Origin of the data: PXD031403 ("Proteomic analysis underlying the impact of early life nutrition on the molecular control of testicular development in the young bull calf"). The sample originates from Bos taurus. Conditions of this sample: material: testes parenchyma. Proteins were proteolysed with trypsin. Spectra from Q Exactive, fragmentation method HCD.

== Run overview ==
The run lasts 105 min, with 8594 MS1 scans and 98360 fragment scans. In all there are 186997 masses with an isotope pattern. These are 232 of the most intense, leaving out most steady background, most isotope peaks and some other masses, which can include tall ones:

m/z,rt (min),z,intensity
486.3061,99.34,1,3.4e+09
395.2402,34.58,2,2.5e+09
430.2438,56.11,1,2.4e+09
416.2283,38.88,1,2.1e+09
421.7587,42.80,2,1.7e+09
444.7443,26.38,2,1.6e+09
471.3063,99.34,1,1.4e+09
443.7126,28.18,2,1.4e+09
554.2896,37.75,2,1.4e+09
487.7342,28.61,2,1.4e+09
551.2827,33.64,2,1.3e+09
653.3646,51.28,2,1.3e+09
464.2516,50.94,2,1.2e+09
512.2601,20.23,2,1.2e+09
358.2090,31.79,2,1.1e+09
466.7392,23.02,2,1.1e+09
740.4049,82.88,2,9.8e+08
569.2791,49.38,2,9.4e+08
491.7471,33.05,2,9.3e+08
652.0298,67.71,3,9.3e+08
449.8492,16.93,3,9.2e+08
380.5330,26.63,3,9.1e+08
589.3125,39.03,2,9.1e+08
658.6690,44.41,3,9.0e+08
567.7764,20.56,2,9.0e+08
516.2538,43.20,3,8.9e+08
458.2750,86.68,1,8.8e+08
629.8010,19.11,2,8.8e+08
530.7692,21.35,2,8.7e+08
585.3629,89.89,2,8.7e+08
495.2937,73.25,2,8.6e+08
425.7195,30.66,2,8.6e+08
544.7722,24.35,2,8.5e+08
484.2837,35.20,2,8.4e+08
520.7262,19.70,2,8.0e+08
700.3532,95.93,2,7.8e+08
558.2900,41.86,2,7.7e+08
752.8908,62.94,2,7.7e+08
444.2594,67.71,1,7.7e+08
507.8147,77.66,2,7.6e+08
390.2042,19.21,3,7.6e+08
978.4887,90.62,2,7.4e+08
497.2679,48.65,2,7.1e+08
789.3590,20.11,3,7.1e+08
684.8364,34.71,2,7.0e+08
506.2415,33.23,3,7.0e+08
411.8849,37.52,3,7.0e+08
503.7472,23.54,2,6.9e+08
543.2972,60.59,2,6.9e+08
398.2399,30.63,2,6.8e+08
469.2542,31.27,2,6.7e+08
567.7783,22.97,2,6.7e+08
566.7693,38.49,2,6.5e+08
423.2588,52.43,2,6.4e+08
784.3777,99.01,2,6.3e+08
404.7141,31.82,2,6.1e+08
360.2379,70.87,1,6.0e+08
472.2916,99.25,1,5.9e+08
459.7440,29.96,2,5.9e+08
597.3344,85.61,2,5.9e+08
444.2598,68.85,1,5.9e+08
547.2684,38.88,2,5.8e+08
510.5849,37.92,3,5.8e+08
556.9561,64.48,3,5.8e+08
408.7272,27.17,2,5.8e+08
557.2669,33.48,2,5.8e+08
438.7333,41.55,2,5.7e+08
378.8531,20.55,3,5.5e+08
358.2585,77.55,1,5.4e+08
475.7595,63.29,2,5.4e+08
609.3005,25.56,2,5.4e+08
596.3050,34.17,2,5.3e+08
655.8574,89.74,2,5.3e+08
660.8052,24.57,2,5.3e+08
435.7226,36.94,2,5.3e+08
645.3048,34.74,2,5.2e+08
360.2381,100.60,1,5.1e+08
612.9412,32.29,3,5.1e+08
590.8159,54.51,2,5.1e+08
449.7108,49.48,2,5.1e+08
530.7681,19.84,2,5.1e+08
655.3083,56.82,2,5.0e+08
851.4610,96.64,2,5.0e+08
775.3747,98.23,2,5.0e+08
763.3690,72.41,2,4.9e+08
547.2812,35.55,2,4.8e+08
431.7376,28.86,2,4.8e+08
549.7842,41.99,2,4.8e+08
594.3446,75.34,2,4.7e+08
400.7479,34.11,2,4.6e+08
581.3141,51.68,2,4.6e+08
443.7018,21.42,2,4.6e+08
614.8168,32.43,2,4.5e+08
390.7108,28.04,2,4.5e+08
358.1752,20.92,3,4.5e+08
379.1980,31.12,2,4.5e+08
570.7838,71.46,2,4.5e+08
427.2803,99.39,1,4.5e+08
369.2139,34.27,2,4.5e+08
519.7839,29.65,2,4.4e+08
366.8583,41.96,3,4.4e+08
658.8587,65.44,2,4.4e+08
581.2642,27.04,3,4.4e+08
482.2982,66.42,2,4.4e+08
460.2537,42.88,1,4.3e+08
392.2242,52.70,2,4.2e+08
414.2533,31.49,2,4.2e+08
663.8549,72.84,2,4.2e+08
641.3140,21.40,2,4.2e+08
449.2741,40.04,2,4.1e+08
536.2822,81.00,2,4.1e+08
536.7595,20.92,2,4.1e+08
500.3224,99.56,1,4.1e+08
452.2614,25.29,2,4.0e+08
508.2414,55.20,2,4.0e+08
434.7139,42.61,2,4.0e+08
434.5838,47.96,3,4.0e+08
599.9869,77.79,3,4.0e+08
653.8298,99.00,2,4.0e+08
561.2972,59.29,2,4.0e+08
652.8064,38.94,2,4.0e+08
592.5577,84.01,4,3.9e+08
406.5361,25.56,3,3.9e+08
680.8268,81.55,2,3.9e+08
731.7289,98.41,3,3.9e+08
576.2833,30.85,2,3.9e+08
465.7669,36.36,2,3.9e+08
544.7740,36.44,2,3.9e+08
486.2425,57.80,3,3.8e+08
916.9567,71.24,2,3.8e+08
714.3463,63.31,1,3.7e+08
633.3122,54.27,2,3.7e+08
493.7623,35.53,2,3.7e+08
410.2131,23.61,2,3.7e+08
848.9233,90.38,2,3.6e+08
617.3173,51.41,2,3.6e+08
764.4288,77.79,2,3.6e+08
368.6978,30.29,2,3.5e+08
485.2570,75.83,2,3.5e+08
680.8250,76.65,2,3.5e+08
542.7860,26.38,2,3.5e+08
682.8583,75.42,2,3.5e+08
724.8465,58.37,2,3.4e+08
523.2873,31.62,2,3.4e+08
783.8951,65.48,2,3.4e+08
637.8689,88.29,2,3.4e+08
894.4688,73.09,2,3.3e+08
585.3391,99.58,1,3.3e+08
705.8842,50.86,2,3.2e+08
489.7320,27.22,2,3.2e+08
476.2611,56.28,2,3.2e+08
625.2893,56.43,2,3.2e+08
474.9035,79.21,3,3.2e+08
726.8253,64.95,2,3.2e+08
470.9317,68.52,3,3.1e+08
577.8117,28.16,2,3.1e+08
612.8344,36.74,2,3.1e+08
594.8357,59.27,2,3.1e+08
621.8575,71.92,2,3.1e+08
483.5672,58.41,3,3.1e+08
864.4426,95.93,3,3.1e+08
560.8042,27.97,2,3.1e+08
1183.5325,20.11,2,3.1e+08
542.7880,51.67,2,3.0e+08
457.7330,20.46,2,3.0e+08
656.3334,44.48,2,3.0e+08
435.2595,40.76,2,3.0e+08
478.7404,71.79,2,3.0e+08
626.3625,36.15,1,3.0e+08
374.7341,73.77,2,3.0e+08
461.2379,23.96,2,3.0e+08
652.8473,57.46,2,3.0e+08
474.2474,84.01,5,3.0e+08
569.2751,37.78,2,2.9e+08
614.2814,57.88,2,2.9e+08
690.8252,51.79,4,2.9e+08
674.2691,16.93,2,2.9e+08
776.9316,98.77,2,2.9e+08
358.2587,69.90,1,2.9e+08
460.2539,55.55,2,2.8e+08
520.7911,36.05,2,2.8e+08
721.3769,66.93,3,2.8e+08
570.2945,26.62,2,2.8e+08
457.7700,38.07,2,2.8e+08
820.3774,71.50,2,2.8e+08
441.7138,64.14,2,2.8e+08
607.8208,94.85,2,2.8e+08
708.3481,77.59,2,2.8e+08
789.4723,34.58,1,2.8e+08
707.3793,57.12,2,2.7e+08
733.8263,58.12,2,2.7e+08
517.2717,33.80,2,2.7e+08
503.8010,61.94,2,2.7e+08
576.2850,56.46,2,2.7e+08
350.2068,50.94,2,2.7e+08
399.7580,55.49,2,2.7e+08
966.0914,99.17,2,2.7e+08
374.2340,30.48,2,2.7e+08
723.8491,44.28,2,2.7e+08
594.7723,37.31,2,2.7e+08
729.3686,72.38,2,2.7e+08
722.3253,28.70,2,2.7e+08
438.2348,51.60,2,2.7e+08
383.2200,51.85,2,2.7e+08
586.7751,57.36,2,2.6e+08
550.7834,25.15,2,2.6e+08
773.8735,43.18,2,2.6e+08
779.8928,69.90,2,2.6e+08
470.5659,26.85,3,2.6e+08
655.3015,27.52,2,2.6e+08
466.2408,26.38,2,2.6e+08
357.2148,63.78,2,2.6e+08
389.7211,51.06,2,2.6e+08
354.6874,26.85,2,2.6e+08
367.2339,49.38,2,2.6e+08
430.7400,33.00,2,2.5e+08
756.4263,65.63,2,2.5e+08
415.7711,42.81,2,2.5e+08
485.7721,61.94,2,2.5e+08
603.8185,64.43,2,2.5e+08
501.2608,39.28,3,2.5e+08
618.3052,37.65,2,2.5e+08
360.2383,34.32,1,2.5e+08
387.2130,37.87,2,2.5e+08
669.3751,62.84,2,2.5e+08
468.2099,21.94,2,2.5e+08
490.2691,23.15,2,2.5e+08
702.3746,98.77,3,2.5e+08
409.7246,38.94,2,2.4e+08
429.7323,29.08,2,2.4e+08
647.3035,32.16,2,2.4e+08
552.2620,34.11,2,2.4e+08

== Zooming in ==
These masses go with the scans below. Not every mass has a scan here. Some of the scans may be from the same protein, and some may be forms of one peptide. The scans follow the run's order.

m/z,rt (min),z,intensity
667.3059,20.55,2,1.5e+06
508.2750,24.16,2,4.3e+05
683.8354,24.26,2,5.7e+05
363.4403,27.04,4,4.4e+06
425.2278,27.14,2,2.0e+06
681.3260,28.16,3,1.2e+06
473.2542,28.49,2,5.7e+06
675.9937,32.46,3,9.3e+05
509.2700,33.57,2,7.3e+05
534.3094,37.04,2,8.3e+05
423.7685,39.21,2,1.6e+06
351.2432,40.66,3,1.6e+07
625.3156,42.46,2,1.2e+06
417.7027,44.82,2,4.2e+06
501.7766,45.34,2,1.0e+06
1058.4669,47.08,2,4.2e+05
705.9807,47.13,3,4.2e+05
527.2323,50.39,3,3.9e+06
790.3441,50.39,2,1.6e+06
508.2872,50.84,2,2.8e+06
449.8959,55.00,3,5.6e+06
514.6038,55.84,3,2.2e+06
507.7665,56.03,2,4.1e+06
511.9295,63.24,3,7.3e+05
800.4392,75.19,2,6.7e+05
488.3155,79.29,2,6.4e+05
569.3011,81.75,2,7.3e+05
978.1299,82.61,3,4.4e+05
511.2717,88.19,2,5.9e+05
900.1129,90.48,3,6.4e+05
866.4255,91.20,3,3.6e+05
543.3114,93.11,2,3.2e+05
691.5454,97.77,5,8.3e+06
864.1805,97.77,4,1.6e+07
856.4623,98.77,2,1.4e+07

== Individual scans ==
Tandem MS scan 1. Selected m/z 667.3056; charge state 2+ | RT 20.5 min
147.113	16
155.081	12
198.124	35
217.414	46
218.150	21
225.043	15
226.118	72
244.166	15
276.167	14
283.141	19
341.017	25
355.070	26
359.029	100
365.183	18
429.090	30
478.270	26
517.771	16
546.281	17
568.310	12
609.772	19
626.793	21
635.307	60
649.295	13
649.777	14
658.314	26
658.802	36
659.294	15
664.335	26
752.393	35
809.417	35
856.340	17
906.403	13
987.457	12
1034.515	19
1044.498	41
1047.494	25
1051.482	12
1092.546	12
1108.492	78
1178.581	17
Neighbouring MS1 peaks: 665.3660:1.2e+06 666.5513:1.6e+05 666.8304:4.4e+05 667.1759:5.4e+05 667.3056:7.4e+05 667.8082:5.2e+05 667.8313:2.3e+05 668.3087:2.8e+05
Fragment matches: y1 (147.113), a2 (198.124), y2 (218.150), b2 (226.118), b3 (283.141), y3 (365.183), y4 (478.270), y12-H2O++ (609.772), p-CH4SO++ (635.307), y6 (664.335), b9 (856.340), y11-CH4SO (1044.498), y10 (1051.482), y11 (1108.492)
Proposed sequence: PQGSGNEADLM[Oxidation]AK - secure
From: Spermatogenesis associated serine rich 2 like (SPATS2L, A0A3Q1MSP6)

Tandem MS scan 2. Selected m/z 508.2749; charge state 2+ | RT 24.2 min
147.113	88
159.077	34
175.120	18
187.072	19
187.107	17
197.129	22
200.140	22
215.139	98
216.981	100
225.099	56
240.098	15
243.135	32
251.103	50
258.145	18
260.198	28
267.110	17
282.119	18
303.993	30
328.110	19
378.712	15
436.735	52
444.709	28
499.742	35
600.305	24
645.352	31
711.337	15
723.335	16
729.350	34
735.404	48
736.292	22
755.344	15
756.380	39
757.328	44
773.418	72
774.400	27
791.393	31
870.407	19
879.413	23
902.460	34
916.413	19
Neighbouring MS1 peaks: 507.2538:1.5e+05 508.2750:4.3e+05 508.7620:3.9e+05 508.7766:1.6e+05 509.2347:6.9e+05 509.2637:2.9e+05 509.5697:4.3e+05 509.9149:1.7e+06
Fragment matches: y1 (147.113), a2 (215.139), b2 (243.135), y2 (260.198), y6 (645.352), y7 (773.418), y8 (902.460)
Proposed sequence: LEQENAALK - probable; IEQLQQEK - outside chance
From: Golgin subfamily A member 1 (GOLGA1, E1BFF9)

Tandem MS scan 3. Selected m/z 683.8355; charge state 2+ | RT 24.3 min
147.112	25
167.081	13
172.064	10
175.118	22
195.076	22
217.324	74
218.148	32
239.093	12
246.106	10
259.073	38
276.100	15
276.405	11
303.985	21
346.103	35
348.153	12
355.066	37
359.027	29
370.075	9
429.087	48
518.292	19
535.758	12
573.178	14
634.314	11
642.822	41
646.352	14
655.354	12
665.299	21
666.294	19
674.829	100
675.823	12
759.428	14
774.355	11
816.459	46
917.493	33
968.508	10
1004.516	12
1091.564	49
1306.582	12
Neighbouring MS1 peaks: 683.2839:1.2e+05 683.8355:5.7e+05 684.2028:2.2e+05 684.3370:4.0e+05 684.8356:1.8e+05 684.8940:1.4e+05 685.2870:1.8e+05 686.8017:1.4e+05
Fragment matches: y1 (147.112), y2 (218.148), internal STG (246.106), b2-NH3 (259.073), b2 (276.100), b3-NH3 (346.103), y5 (518.292), y6 (646.352), p-H2O++ (674.829), y7 (759.428), y8 (816.459), y9 (917.493), y11 (1091.564)
Proposed sequence: QM[Oxidation]SSTGLQNSVAK - secure
From: MAP7 domain containing 3 (MAP7D3, F1N469)

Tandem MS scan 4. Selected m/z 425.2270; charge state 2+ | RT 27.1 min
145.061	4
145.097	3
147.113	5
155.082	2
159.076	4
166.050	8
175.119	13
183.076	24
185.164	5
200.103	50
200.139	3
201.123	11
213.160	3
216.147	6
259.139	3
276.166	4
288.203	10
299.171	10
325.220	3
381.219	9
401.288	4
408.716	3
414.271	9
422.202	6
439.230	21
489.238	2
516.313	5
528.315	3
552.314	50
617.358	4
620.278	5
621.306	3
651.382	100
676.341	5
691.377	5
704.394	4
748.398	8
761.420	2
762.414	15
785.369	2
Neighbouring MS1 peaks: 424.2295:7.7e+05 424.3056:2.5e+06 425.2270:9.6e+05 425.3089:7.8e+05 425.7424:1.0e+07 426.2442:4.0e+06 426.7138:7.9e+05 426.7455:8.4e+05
Fragment matches: y1 (147.113), b2 (159.076), y4 (414.271), y5 (528.315), y6 (691.377), y7 (748.398)
Proposed sequence: TGYNPGLK - probable
From: Ig-like domain-containing protein (G3N148)

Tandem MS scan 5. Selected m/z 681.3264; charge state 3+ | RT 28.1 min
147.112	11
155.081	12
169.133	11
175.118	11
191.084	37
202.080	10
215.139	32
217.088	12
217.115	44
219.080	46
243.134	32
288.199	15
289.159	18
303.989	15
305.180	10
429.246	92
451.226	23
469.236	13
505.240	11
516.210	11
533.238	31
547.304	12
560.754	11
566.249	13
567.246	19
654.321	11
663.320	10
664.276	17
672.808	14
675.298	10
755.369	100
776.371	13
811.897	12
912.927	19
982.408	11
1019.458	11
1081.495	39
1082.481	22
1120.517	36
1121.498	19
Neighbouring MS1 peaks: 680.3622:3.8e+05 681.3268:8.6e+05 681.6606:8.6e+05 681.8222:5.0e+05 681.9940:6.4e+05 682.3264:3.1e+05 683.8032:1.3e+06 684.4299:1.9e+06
Fragment matches: y1 (147.112), b2-CH4SO (155.081), a2 (191.084), internal SN (202.080), b2 (219.080), y4 (429.246), b5-CH4SO (469.236), a5 (505.240), b5-NH3 (516.210), b5 (533.238), y13-H2O++ (654.321), y13++ (663.320), y15++ (755.369), y16++ (811.897)
Proposed sequence: M[Oxidation]ASNLPSTADSSHQAVPANK - probable
From: Spermatogenesis associated serine rich 2 like (SPATS2L, A0A3Q1MSP6)

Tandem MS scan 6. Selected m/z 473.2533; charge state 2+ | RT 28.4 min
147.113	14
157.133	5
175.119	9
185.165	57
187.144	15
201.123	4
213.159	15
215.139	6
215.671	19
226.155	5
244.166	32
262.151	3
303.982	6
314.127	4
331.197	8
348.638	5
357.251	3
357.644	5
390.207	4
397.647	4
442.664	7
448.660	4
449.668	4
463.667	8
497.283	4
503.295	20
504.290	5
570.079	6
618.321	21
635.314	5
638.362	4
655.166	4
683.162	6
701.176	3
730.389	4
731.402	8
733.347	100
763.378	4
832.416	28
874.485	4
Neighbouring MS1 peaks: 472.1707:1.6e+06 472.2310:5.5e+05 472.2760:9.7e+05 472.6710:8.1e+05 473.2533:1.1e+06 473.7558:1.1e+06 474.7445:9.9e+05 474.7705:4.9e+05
Fragment matches: y1 (175.119), a2 (185.165), b2 (213.159), y2 (262.151), y3 (390.207), y4 (503.295), y5 (618.321), y6 (733.347), y7 (832.416)
Proposed sequence: IVDDLQSR - secure
From: Phosphopantothenate--cysteine ligase (PPCS, A0A3S5ZP75)

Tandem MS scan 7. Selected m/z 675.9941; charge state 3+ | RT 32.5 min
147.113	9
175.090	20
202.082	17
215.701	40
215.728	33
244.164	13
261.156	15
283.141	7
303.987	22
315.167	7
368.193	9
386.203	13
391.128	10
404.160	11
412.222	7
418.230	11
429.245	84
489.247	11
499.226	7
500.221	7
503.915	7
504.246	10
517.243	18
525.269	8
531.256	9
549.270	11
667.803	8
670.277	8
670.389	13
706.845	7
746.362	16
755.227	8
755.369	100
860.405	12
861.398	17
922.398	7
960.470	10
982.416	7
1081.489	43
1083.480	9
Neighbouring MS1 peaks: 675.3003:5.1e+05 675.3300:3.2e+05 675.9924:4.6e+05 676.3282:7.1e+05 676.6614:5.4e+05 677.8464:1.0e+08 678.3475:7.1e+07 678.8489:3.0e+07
Compared with scan 5, this peptide measures about 16.00 Da lighter. The peaks in common include scan 5's y1, y4 and y15++. Shifted by that mass: scan 5's b5 to 517.243.
Fragment matches: y1 (147.113), a2 (175.090), internal SN (202.082), y2 (261.156), internal PAN (283.141), y3-NH3 (315.167), internal ASNL (386.203), b4 (404.160), y4-NH3 (412.222), y4 (429.245), a5 (489.247), b5-NH3 (500.221), b5 (517.243), y14++ (706.845), y15-H2O++ (746.362), y15++ (755.369)
Proposed sequence: MASNLPSTADSSHQAVPANK - probable
From: Spermatogenesis associated serine rich 2 like (SPATS2L, A0A3Q1MSP6)

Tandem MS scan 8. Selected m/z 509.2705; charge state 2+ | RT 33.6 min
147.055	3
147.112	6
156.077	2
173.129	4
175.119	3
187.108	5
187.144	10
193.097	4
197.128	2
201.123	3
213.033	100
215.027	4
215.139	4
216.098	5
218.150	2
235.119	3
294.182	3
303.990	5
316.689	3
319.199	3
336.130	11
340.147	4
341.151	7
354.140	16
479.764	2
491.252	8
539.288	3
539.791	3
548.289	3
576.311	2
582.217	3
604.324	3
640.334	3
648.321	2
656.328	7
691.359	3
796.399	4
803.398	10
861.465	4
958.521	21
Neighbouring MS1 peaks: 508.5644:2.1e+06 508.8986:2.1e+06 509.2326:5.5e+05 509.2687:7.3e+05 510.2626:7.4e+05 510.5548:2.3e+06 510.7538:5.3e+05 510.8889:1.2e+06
Fragment matches: nothing assigned
Proposed sequence: no reliable match

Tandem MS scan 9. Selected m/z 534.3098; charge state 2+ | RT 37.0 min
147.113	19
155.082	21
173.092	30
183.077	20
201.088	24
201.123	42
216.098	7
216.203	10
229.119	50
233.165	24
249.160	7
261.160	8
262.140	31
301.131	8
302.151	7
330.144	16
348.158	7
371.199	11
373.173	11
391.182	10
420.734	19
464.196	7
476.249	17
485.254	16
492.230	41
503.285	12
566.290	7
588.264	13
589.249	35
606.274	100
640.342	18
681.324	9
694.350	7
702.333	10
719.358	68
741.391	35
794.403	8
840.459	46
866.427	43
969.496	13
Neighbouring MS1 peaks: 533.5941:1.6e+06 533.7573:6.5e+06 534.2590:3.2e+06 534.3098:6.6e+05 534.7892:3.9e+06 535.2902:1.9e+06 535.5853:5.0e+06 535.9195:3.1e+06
Fragment matches: y1 (147.113)
Proposed sequence: TPAAVAAPIEK - uncertain; TAPAVAAPIEK - outside chance
From: CAP-Gly domain containing linker protein 1 (CLIP1, A0A3Q1MMB2), if the peptide is right
Likely interfering peptide: EAFLNTEDK/2 at m/z 533.76, with b2 (201.088), y2 (262.140), b3 (348.158), y3 (391.182), y4 (492.230), y5 (606.274), y6 (719.358), y7 (866.427)

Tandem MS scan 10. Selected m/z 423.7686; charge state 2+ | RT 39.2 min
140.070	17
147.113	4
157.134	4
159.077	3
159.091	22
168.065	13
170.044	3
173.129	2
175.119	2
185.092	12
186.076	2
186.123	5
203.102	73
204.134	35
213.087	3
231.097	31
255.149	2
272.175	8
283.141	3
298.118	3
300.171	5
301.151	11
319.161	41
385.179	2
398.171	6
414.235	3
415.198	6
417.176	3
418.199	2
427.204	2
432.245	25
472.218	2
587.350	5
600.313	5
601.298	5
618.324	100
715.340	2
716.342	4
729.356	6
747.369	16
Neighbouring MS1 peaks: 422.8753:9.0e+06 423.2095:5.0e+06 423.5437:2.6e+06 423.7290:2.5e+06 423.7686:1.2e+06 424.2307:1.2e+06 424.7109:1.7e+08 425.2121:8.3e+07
Fragment matches: y1 (147.113)
Proposed sequence: SSVVIITK - uncertain
From: Phosphopantothenate--cysteine ligase (PPCS, A0A3S5ZP75), if the peptide is right
Likely interfering peptide: TEWLDGK/2 at m/z 424.71, with y2 (204.134), b2 (231.097), y3 (319.161), b3 (417.176), y4 (432.245), y5 (618.324), y6 (747.369)

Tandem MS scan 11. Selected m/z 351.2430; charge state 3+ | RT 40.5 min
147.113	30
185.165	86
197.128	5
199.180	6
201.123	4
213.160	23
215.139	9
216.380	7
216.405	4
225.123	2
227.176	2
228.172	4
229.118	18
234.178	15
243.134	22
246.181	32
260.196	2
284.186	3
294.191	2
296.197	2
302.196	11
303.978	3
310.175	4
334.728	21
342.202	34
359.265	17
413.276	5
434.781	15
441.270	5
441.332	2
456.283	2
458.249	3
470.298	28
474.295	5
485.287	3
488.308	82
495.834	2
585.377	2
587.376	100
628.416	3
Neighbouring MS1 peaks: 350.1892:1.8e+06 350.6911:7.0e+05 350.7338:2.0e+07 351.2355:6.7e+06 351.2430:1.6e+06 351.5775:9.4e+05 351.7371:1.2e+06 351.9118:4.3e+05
Fragment matches: nothing assigned
Proposed sequence: not identified

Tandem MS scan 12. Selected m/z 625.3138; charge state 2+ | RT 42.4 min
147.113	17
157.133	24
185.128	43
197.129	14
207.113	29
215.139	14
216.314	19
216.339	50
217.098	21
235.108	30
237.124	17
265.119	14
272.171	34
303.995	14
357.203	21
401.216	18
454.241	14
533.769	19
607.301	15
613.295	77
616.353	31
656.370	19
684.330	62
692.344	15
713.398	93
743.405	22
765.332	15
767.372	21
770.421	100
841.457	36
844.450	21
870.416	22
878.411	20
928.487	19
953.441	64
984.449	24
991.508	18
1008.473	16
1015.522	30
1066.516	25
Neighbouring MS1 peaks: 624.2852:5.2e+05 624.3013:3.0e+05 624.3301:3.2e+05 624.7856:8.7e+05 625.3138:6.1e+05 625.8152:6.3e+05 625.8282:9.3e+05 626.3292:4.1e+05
Fragment matches: y1 (147.113), a2 (207.113), b2-H2O (217.098), b2 (235.108), y7++ (357.203), y7 (713.398), y8 (770.421), y9 (841.457), y10 (928.487), y11 (1015.522)
Proposed sequence: FSSSAGPPPAGFK - secure
From: Store-operated calcium entry-associated regulatory factor (SARAF, Q08E24)

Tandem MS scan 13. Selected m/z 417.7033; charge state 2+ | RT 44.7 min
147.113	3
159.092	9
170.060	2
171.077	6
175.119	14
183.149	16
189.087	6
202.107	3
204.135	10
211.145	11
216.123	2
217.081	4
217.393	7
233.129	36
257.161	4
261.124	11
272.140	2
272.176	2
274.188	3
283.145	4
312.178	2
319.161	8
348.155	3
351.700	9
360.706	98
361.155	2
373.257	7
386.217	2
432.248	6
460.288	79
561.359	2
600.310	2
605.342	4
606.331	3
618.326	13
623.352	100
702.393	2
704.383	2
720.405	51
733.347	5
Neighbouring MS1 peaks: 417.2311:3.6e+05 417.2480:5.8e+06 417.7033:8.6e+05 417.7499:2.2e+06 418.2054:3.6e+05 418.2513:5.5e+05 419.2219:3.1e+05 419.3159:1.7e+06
Fragment matches: y1 (147.113), Imm-W (159.092), a2 (189.087), y2 (204.135), b2 (217.081), y3 (319.161), y4 (432.248), y5-H2O (600.310), y5 (618.326), y6 (733.347)
Proposed sequence: TDWLDGK - probable
From: Peptidyl-prolyl cis-trans isomerase F, mitochondrial (PPIF, P30404) (or a close relative)
Likely interfering peptide: LPYSVVR/2 at m/z 417.25, with y1 (175.119), b2 (211.145), y2 (274.188), y3 (373.257), y4 (460.288), y5 (623.352), y6 (720.405)

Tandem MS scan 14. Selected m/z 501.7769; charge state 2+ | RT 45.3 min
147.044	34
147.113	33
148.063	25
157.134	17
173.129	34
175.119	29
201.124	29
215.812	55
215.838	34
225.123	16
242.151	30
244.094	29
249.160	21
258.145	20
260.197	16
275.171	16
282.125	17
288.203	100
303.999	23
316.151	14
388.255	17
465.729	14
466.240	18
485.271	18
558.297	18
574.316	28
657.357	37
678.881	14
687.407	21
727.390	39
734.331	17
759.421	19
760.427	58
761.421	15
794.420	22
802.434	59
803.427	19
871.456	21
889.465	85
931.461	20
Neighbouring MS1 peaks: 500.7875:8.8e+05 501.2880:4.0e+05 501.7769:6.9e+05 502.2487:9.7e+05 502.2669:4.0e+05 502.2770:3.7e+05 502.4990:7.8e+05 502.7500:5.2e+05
Fragment matches: y1 (147.113), a2 (173.129), b2 (201.124), y2-NH3 (258.145), y2 (275.171), b3 (316.151), y3 (388.255), y5 (574.316), y6 (687.407), y7 (802.434), y8-H2O (871.456), y8 (889.465)
Proposed sequence: LSDLDALQK - secure
From: CAP-Gly domain containing linker protein 1 (CLIP1, A0A3Q1MMB2)

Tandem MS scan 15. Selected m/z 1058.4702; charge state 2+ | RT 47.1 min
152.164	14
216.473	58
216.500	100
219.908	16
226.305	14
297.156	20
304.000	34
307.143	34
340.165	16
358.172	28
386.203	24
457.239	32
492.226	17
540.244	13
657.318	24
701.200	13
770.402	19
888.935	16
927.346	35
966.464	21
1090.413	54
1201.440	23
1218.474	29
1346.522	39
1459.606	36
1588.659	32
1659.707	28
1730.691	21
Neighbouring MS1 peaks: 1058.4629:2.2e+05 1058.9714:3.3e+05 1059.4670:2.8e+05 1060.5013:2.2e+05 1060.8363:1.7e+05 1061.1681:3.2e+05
Fragment matches: b3-H2O (297.156), y2 (307.143), internal SQAA (358.172), b4 (386.203), b5 (457.239), y4 (492.226), b7 (657.318), b8 (770.402), y7 (927.346), y8 (1090.413), y9-NH3 (1201.440), y9 (1218.474), y10 (1346.522), y11 (1459.606), y12 (1588.659), y13 (1659.707)
Proposed sequence: VSQAAAELQQYC[Carbamidomethyl]M[Oxidation]QNAC[Carbamidomethyl]K - secure
From: Guanine nucleotide-binding protein subunit gamma (GNG10, Q3SZ98)

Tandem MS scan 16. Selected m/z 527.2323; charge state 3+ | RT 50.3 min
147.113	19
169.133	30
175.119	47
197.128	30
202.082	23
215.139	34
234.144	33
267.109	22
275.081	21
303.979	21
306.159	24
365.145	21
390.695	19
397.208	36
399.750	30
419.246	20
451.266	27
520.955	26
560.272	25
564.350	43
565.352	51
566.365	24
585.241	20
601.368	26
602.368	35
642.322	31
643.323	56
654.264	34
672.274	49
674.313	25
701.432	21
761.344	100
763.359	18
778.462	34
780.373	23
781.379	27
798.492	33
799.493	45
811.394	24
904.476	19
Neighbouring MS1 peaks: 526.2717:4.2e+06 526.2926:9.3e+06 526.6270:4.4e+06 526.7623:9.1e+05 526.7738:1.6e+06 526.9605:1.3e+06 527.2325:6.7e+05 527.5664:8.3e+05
Fragment matches: y1 (147.113), y2 (234.144), b2 (267.109), internal SNY (365.145), y3 (397.208), y4 (560.272), b5 (585.241), b6-H2O (654.264), b6 (672.274), y5 (674.313), y6 (761.344)
Proposed sequence: EHGFNSFSNYYSK - secure
From: Store-operated calcium entry-associated regulatory factor (SARAF, Q08E24)

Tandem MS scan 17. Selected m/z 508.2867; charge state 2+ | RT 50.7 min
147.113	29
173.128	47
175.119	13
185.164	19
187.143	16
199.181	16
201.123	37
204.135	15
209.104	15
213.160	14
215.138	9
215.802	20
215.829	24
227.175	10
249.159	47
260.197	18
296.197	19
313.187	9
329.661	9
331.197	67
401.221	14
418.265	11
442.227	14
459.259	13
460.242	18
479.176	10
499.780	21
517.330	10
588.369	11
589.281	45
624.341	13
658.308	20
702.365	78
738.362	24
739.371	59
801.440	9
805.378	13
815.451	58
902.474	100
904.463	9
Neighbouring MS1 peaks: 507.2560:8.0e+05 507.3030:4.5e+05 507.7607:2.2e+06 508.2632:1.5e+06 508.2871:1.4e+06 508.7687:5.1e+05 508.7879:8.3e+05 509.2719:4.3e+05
Fragment matches: y1 (147.113), a2 (173.128), internal IL-CO (199.181), b2 (201.123), internal IL (227.175), b3-H2O (296.197), y3-H2O (313.187), y3 (331.197), y4-H2O (442.227), y4 (460.242), y5 (589.281), y6 (702.365), y7 (815.451), y8 (902.474)
Proposed sequence: ISILEEPSK - secure
From: Spermatogenesis associated serine rich 2 like (SPATS2L, A0A3Q1MSP6)

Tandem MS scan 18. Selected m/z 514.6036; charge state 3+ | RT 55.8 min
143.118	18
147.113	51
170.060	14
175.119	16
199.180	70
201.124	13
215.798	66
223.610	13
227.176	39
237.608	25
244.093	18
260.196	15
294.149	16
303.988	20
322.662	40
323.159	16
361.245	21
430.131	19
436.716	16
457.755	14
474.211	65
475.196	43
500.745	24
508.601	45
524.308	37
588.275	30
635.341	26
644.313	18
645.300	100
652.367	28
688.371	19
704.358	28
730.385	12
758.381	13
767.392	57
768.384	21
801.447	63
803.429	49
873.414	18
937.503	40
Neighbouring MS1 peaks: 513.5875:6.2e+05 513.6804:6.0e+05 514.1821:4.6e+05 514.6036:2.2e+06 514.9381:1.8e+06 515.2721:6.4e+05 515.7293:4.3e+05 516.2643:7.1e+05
Fragment matches: y1 (147.113), b4-H2O++ (237.608), internal DQ (244.093), y2 (260.196), b5-H2O++ (294.149), b6-H2O++ (322.662), y3 (361.245), b8-H2O++ (436.716), b4-H2O (474.211), b4-NH3 (475.196), b9-H2O++ (500.745), p-H2O+++ (508.601), y4 (524.308), b5-NH3 (588.275), y5-NH3 (635.341), b6-H2O (644.313), b6-NH3 (645.300), y5 (652.367), b7-NH3 (758.381), y6 (767.392), b8-NH3 (873.414), y8 (937.503)
Proposed sequence: QPEHLGLDQYTIK - secure
From: Calcium uptake protein 1, mitochondrial (MICU1, Q0IIL1)

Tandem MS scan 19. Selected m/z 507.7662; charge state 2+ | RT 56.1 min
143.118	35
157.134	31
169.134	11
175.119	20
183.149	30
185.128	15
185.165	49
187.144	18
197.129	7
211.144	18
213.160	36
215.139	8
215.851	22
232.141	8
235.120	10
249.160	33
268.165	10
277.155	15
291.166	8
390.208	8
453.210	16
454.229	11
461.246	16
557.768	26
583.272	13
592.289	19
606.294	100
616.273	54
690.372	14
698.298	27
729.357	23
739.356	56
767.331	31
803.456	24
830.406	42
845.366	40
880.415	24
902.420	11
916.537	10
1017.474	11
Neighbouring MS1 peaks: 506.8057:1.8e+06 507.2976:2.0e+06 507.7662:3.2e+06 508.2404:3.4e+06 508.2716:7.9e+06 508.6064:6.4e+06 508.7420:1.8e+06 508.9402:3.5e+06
Fragment matches: a2 (157.134), y1 (175.119), b2 (185.128), b3-H2O (268.165), y3 (453.210), y4 (616.273), y5 (729.357), y6 (830.406)
Proposed sequence: ALTLYYDR - secure
From: Store-operated calcium entry-associated regulatory factor (SARAF, Q08E24)
Likely interfering peptide: IYFMAGASR/2 at m/z 508.26, with b2 (277.155), y4 (390.208), y5 (461.246), y6 (592.289), y7 (739.356), y8 (902.420)

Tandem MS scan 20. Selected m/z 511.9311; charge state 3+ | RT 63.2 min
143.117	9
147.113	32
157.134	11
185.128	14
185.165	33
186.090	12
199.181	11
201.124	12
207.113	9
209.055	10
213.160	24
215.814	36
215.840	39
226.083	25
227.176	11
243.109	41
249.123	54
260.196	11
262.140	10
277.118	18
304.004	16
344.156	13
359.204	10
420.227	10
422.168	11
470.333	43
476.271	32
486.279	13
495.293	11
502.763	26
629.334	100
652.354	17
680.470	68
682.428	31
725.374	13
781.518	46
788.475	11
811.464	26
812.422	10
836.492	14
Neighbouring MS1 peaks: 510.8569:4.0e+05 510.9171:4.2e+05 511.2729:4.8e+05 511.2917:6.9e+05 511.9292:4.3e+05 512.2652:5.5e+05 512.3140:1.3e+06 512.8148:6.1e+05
Fragment matches: y1 (147.113), a2 (249.123), y2 (262.140), b2 (277.118), y3 (422.168), b5 (629.334)
Proposed sequence: FEPVRGLEAIC[Carbamidomethyl]DK - probable
From: Delta(24)-sterol reductase (DHCR24, A0A3Q1M7E0)

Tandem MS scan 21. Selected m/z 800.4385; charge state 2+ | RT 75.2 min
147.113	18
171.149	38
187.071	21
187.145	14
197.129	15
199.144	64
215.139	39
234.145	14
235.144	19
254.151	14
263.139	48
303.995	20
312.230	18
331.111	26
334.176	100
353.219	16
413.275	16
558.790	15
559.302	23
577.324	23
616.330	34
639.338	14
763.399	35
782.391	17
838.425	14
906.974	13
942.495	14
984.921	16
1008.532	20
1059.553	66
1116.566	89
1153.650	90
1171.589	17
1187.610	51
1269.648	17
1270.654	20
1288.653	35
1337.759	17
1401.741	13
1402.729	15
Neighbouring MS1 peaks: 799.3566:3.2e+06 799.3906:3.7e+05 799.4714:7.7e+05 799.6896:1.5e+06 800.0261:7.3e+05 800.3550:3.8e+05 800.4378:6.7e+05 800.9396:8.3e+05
Fragment matches: y1 (147.113), a2 (171.149), internal LT-CO (187.145), internal LT-H2O (197.129), b2 (199.144), internal LT (215.139), y2 (234.145), b3 (312.230), b4 (413.275), y11++ (558.790), y5 (559.302), y6 (616.330), y7 (763.399), y10 (1059.553), y11 (1116.566), y12 (1187.610), y13-H2O (1270.654), y13 (1288.653), y14 (1401.741)
Proposed sequence: VVLTAGPAQFGPDLSK - secure
From: alpha-1,2-Mannosidase (EDEM3, E1B789)

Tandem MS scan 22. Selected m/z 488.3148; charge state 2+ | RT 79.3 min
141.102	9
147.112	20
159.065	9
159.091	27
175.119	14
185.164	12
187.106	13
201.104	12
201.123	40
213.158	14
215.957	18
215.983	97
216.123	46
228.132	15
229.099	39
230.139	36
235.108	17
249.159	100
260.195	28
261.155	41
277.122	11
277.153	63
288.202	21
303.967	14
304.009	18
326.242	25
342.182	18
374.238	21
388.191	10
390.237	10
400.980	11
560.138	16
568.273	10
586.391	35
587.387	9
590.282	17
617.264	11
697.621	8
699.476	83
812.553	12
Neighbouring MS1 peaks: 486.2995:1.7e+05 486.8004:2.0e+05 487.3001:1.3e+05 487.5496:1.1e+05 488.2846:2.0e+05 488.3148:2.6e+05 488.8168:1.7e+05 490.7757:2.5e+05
Fragment matches: y1 (147.112), a2 (249.159), y2 (261.155), b2 (277.153), internal LIV (326.242), y3 (374.238), b3 (390.237), y5 (586.391), y6 (699.476), y7 (812.553)
Proposed sequence: YLIVLINK - secure
From: a variant or close relative of GSPT1 protein (GSPT1, A7YWL9)

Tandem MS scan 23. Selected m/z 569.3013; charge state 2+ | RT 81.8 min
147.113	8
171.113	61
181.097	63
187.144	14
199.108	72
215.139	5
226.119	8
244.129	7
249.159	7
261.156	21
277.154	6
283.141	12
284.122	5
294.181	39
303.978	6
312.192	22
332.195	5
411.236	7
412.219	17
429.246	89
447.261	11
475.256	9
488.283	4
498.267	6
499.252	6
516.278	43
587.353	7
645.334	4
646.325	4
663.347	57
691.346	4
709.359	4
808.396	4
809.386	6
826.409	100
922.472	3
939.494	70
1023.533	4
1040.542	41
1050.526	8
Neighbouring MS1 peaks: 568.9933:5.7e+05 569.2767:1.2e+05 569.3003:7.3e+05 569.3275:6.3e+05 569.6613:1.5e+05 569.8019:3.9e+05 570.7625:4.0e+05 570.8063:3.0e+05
Fragment matches: y1 (147.113), b4-H2O (411.236), b4 (429.246), y5 (475.256), b5-H2O (498.267), b5 (516.278), b6-H2O (645.334), b6 (663.347), y7-H2O (691.346), y7 (709.359)
Proposed sequence: IIAMSFPSSGK - favoured
From: Phosphatidylinositol-3,4,5-trisphosphate 3-phosphatase (LOC516736, A0A3Q1MHQ7), if the peptide is right

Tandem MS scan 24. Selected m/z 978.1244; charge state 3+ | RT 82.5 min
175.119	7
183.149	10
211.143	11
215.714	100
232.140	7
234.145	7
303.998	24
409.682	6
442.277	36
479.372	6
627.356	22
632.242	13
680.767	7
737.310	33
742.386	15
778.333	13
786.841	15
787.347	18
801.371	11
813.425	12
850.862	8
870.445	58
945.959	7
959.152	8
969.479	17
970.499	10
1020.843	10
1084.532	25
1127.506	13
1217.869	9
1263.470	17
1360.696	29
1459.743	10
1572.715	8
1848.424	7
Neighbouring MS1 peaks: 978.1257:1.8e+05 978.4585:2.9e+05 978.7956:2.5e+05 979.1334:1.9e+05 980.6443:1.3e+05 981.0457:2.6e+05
Fragment matches: y1 (175.119), internal PL-CO (183.149), internal PL (211.143), y2 (232.140), y4 (442.277), y6 (627.356), b15++ (632.242), b16++ (680.767), b17++ (737.310), y7 (742.386), b18-NH3++ (778.333), b18++ (786.841), b18++ isotope (787.347), y8 (813.425), y9 (870.445), y11 (1084.532), b15 (1263.470), y13 (1360.696), y14 (1459.743), b18 (1572.715)
Proposed sequence: SSGSGSHGSSSSSGNPLVYLDVGADGQPLGR - probable
From: Peptidyl-prolyl cis-trans isomerase F, mitochondrial (PPIF, P30404)

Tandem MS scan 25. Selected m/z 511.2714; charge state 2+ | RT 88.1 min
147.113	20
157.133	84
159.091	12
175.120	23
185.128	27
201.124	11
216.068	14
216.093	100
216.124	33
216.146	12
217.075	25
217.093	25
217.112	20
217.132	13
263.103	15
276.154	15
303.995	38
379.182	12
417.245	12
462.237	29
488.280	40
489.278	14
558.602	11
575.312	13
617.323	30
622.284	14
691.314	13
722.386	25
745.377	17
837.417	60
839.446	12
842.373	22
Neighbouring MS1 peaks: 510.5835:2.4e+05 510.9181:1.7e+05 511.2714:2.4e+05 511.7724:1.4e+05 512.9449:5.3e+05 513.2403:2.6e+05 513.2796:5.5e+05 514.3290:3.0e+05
Fragment matches: y1 (147.113), a2 (157.133), Imm-W (159.091), b2 (185.128), y2 (276.154), y3 (462.237), y4 (575.312), y5 (722.386), y6 (837.417)
Proposed sequence: ALDFLWEK - secure
From: alpha-1,2-Mannosidase (EDEM3, E1B789)

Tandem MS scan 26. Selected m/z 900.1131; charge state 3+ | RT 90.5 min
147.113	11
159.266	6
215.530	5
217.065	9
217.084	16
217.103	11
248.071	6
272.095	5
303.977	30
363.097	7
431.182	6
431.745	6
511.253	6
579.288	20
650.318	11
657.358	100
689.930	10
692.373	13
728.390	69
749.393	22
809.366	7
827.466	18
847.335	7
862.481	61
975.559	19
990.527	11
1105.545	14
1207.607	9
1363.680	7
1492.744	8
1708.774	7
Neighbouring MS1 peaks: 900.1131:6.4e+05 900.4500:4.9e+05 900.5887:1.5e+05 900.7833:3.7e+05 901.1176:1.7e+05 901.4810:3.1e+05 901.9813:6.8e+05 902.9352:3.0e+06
Fragment matches: y1 (147.113), internal TD (217.084), b8++ (431.745), internal PGENL (511.253), b5 (579.288), y6 (657.358), b6 (692.373), y7 (728.390), b7 (749.393), y8 (827.466), b8 (862.481), b9 (975.559), y9 (990.527), y10 (1105.545), b13 (1363.680), b14 (1492.744), b16 (1708.774)
Proposed sequence: HNVEVLGILSDDAETDYVAPGENLK - secure
From: a variant or close relative of GSPT1 protein (GSPT1, A7YWL9)

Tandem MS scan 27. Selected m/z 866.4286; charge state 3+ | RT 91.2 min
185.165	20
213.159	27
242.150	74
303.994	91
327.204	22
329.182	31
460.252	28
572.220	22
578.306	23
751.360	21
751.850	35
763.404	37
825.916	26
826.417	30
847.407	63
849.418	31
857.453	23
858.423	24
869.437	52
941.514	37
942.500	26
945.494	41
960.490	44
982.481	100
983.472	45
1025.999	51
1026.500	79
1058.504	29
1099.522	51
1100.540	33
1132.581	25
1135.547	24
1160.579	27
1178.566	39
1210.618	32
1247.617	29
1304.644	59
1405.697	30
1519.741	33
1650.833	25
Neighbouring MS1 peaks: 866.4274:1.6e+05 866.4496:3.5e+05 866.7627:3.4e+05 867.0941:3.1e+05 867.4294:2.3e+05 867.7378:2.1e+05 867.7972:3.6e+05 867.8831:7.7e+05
Fragment matches: b2 (242.150), b3 (329.182), y5 (578.306), y15++ (825.916), y15++ isotope (826.417), y8 (847.407), y16++ (869.437), y9 (960.490), y18++ (982.481), y19++ (1025.999), b10-H2O (1026.500), y20++ (1099.522), y22++ (1178.566), y15 (1650.833)
Proposed sequence: LQSAFSPESPDLDLHLGPDFQGAR - probable
From: Protein-glucosylgalactosylhydroxylysine glucosidase (PGGHG, A0ABI0NZU1)

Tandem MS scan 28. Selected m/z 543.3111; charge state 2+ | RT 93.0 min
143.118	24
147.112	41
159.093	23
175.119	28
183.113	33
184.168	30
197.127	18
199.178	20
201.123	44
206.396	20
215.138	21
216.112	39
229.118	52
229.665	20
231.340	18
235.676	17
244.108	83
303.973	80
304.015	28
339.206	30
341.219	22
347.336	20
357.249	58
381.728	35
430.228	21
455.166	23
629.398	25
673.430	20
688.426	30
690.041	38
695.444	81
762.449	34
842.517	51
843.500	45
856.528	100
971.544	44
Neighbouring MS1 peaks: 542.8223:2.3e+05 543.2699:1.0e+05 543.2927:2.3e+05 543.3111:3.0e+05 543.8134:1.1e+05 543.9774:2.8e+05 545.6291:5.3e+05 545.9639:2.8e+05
Fragment matches: y1 (147.112), Imm-W (159.093), a2 (216.112), b2 (244.108), y3 (357.249), y6 (695.444), y7 (842.517)
Proposed sequence: GWFPIQPLK - secure
From: Galactosidase beta 1 like (GLB1L, E1BCP9)

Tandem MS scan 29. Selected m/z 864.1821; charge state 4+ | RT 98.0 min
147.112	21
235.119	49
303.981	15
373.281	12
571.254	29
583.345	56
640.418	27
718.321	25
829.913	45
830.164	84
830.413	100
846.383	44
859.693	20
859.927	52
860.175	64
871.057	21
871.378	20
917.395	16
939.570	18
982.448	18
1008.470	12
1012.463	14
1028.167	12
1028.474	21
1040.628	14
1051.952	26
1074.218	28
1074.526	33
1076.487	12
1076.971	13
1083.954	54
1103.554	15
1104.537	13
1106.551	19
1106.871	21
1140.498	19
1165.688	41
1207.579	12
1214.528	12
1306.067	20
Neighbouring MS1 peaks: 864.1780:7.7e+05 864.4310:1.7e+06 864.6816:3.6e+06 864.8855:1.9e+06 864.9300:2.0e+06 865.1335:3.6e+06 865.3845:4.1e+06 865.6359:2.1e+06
Fragment matches: y1 (147.112), b2 (235.119), y3 (373.281), y10++ (583.345), y28++++ (829.913), y28++++ isotope (830.164), y28++++ 2nd isotope (830.413), p-NH3++++ (859.927), p-NH3++++ isotope (860.175), b22+++ (871.057), b18++ (1076.487), y18++ (1103.554), y10 (1165.688)
Proposed sequence: HPPEDGKPNYLNC[Carbamidomethyl]YVYGFHPPQIEIDLLK - probable
From: Beta-2-microglobulin (B2M, P01888)

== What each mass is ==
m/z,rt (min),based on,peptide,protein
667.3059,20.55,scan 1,PQGSGNEADLM[Oxidation]AK,SPATS2L
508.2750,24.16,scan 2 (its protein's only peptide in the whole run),LEQENAALK,GOLGA1 (rests on one peptide)
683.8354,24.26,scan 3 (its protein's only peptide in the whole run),QM[Oxidation]SSTGLQNSVAK,MAP7D3 (rests on one peptide)
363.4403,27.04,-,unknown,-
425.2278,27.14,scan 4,TGYNPGLK,Ig-like domain-containing protein (G3N148)
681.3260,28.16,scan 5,M[Oxidation]ASNLPSTADSSHQAVPANK,SPATS2L
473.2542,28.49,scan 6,IVDDLQSR,PPCS
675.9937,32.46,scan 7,MASNLPSTADSSHQAVPANK,SPATS2L
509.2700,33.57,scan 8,unknown,-
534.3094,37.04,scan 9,TPAAVAAPIEK (uncertain),"CLIP1, if the peptide is right"
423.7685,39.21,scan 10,SSVVIITK (uncertain),"PPCS, if the peptide is right"
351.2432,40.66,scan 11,unknown,-
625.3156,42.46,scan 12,FSSSAGPPPAGFK,SARAF
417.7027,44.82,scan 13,TDWLDGK,PPIF (or a close relative)
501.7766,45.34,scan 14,LSDLDALQK,CLIP1
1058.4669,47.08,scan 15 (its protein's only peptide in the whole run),VSQAAAELQQYC[Carbamidomethyl]M[Oxidation]QNAC[Carbamidomethyl]K,GNG10 (rests on one peptide)
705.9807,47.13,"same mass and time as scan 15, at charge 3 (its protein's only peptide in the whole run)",VSQAAAELQQYC[Carbamidomethyl]M[Oxidation]QNAC[Carbamidomethyl]K,GNG10 (rests on one peptide)
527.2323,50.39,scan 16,EHGFNSFSNYYSK,SARAF
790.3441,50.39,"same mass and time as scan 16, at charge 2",EHGFNSFSNYYSK,SARAF
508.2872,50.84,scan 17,ISILEEPSK,SPATS2L
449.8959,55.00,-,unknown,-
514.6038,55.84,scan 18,QPEHLGLDQYTIK,MICU1
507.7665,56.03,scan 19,ALTLYYDR,SARAF
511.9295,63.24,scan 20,FEPVRGLEAIC[Carbamidomethyl]DK,DHCR24
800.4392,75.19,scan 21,VVLTAGPAQFGPDLSK,EDEM3
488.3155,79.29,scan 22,YLIVLINK,a variant or close relative of GSPT1
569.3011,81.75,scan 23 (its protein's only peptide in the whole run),IIAMSFPSSGK (uncertain),"Phosphatidylinositol-3,4,5-trisphosphate 3-phosphatase (A0A3Q1MHQ7), if the peptide is right (rests on one peptide)"
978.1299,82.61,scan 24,SSGSGSHGSSSSSGNPLVYLDVGADGQPLGR,PPIF
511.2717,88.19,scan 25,ALDFLWEK,EDEM3
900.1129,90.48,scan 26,HNVEVLGILSDDAETDYVAPGENLK,a variant or close relative of GSPT1
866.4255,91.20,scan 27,LQSAFSPESPDLDLHLGPDFQGAR,PGGHG
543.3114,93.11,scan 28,GWFPIQPLK,GLB1L
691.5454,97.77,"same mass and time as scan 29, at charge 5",HPPEDGKPNYLNC[Carbamidomethyl]YVYGFHPPQIEIDLLK,B2M
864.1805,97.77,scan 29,HPPEDGKPNYLNC[Carbamidomethyl]YVYGFHPPQIEIDLLK,B2M
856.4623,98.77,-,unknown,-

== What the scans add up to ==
- Scans 1, 5, 7 and 17: 3 peptides of Spermatogenesis associated serine rich 2 like (SPATS2L, A0A3Q1MSP6). These scans cover residues 134-142, 338-357 and 383-395 of its 489 residues.
- Scans 12, 16 and 19: 3 peptides of Store-operated calcium entry-associated regulatory factor (SARAF, Q08E24). These scans cover residues 44-51, 152-164 and 217-229 of its 335 residues.
- Scans 13 and 24: 2 peptides of Peptidyl-prolyl cis-trans isomerase F, mitochondrial (PPIF, P30404). These scans cover residues 32-62 and 162-168 of its 208 residues. 1 of the peptides could also come from a close relative.
- Scans 21 and 25: 2 peptides of alpha-1,2-Mannosidase (EDEM3, E1B789). These scans cover residues 256-263 and 662-677 of its 947 residues.
- Scans 22 and 26: 2 peptides of GSPT1 protein (GSPT1, A7YWL9) or of its close relatives.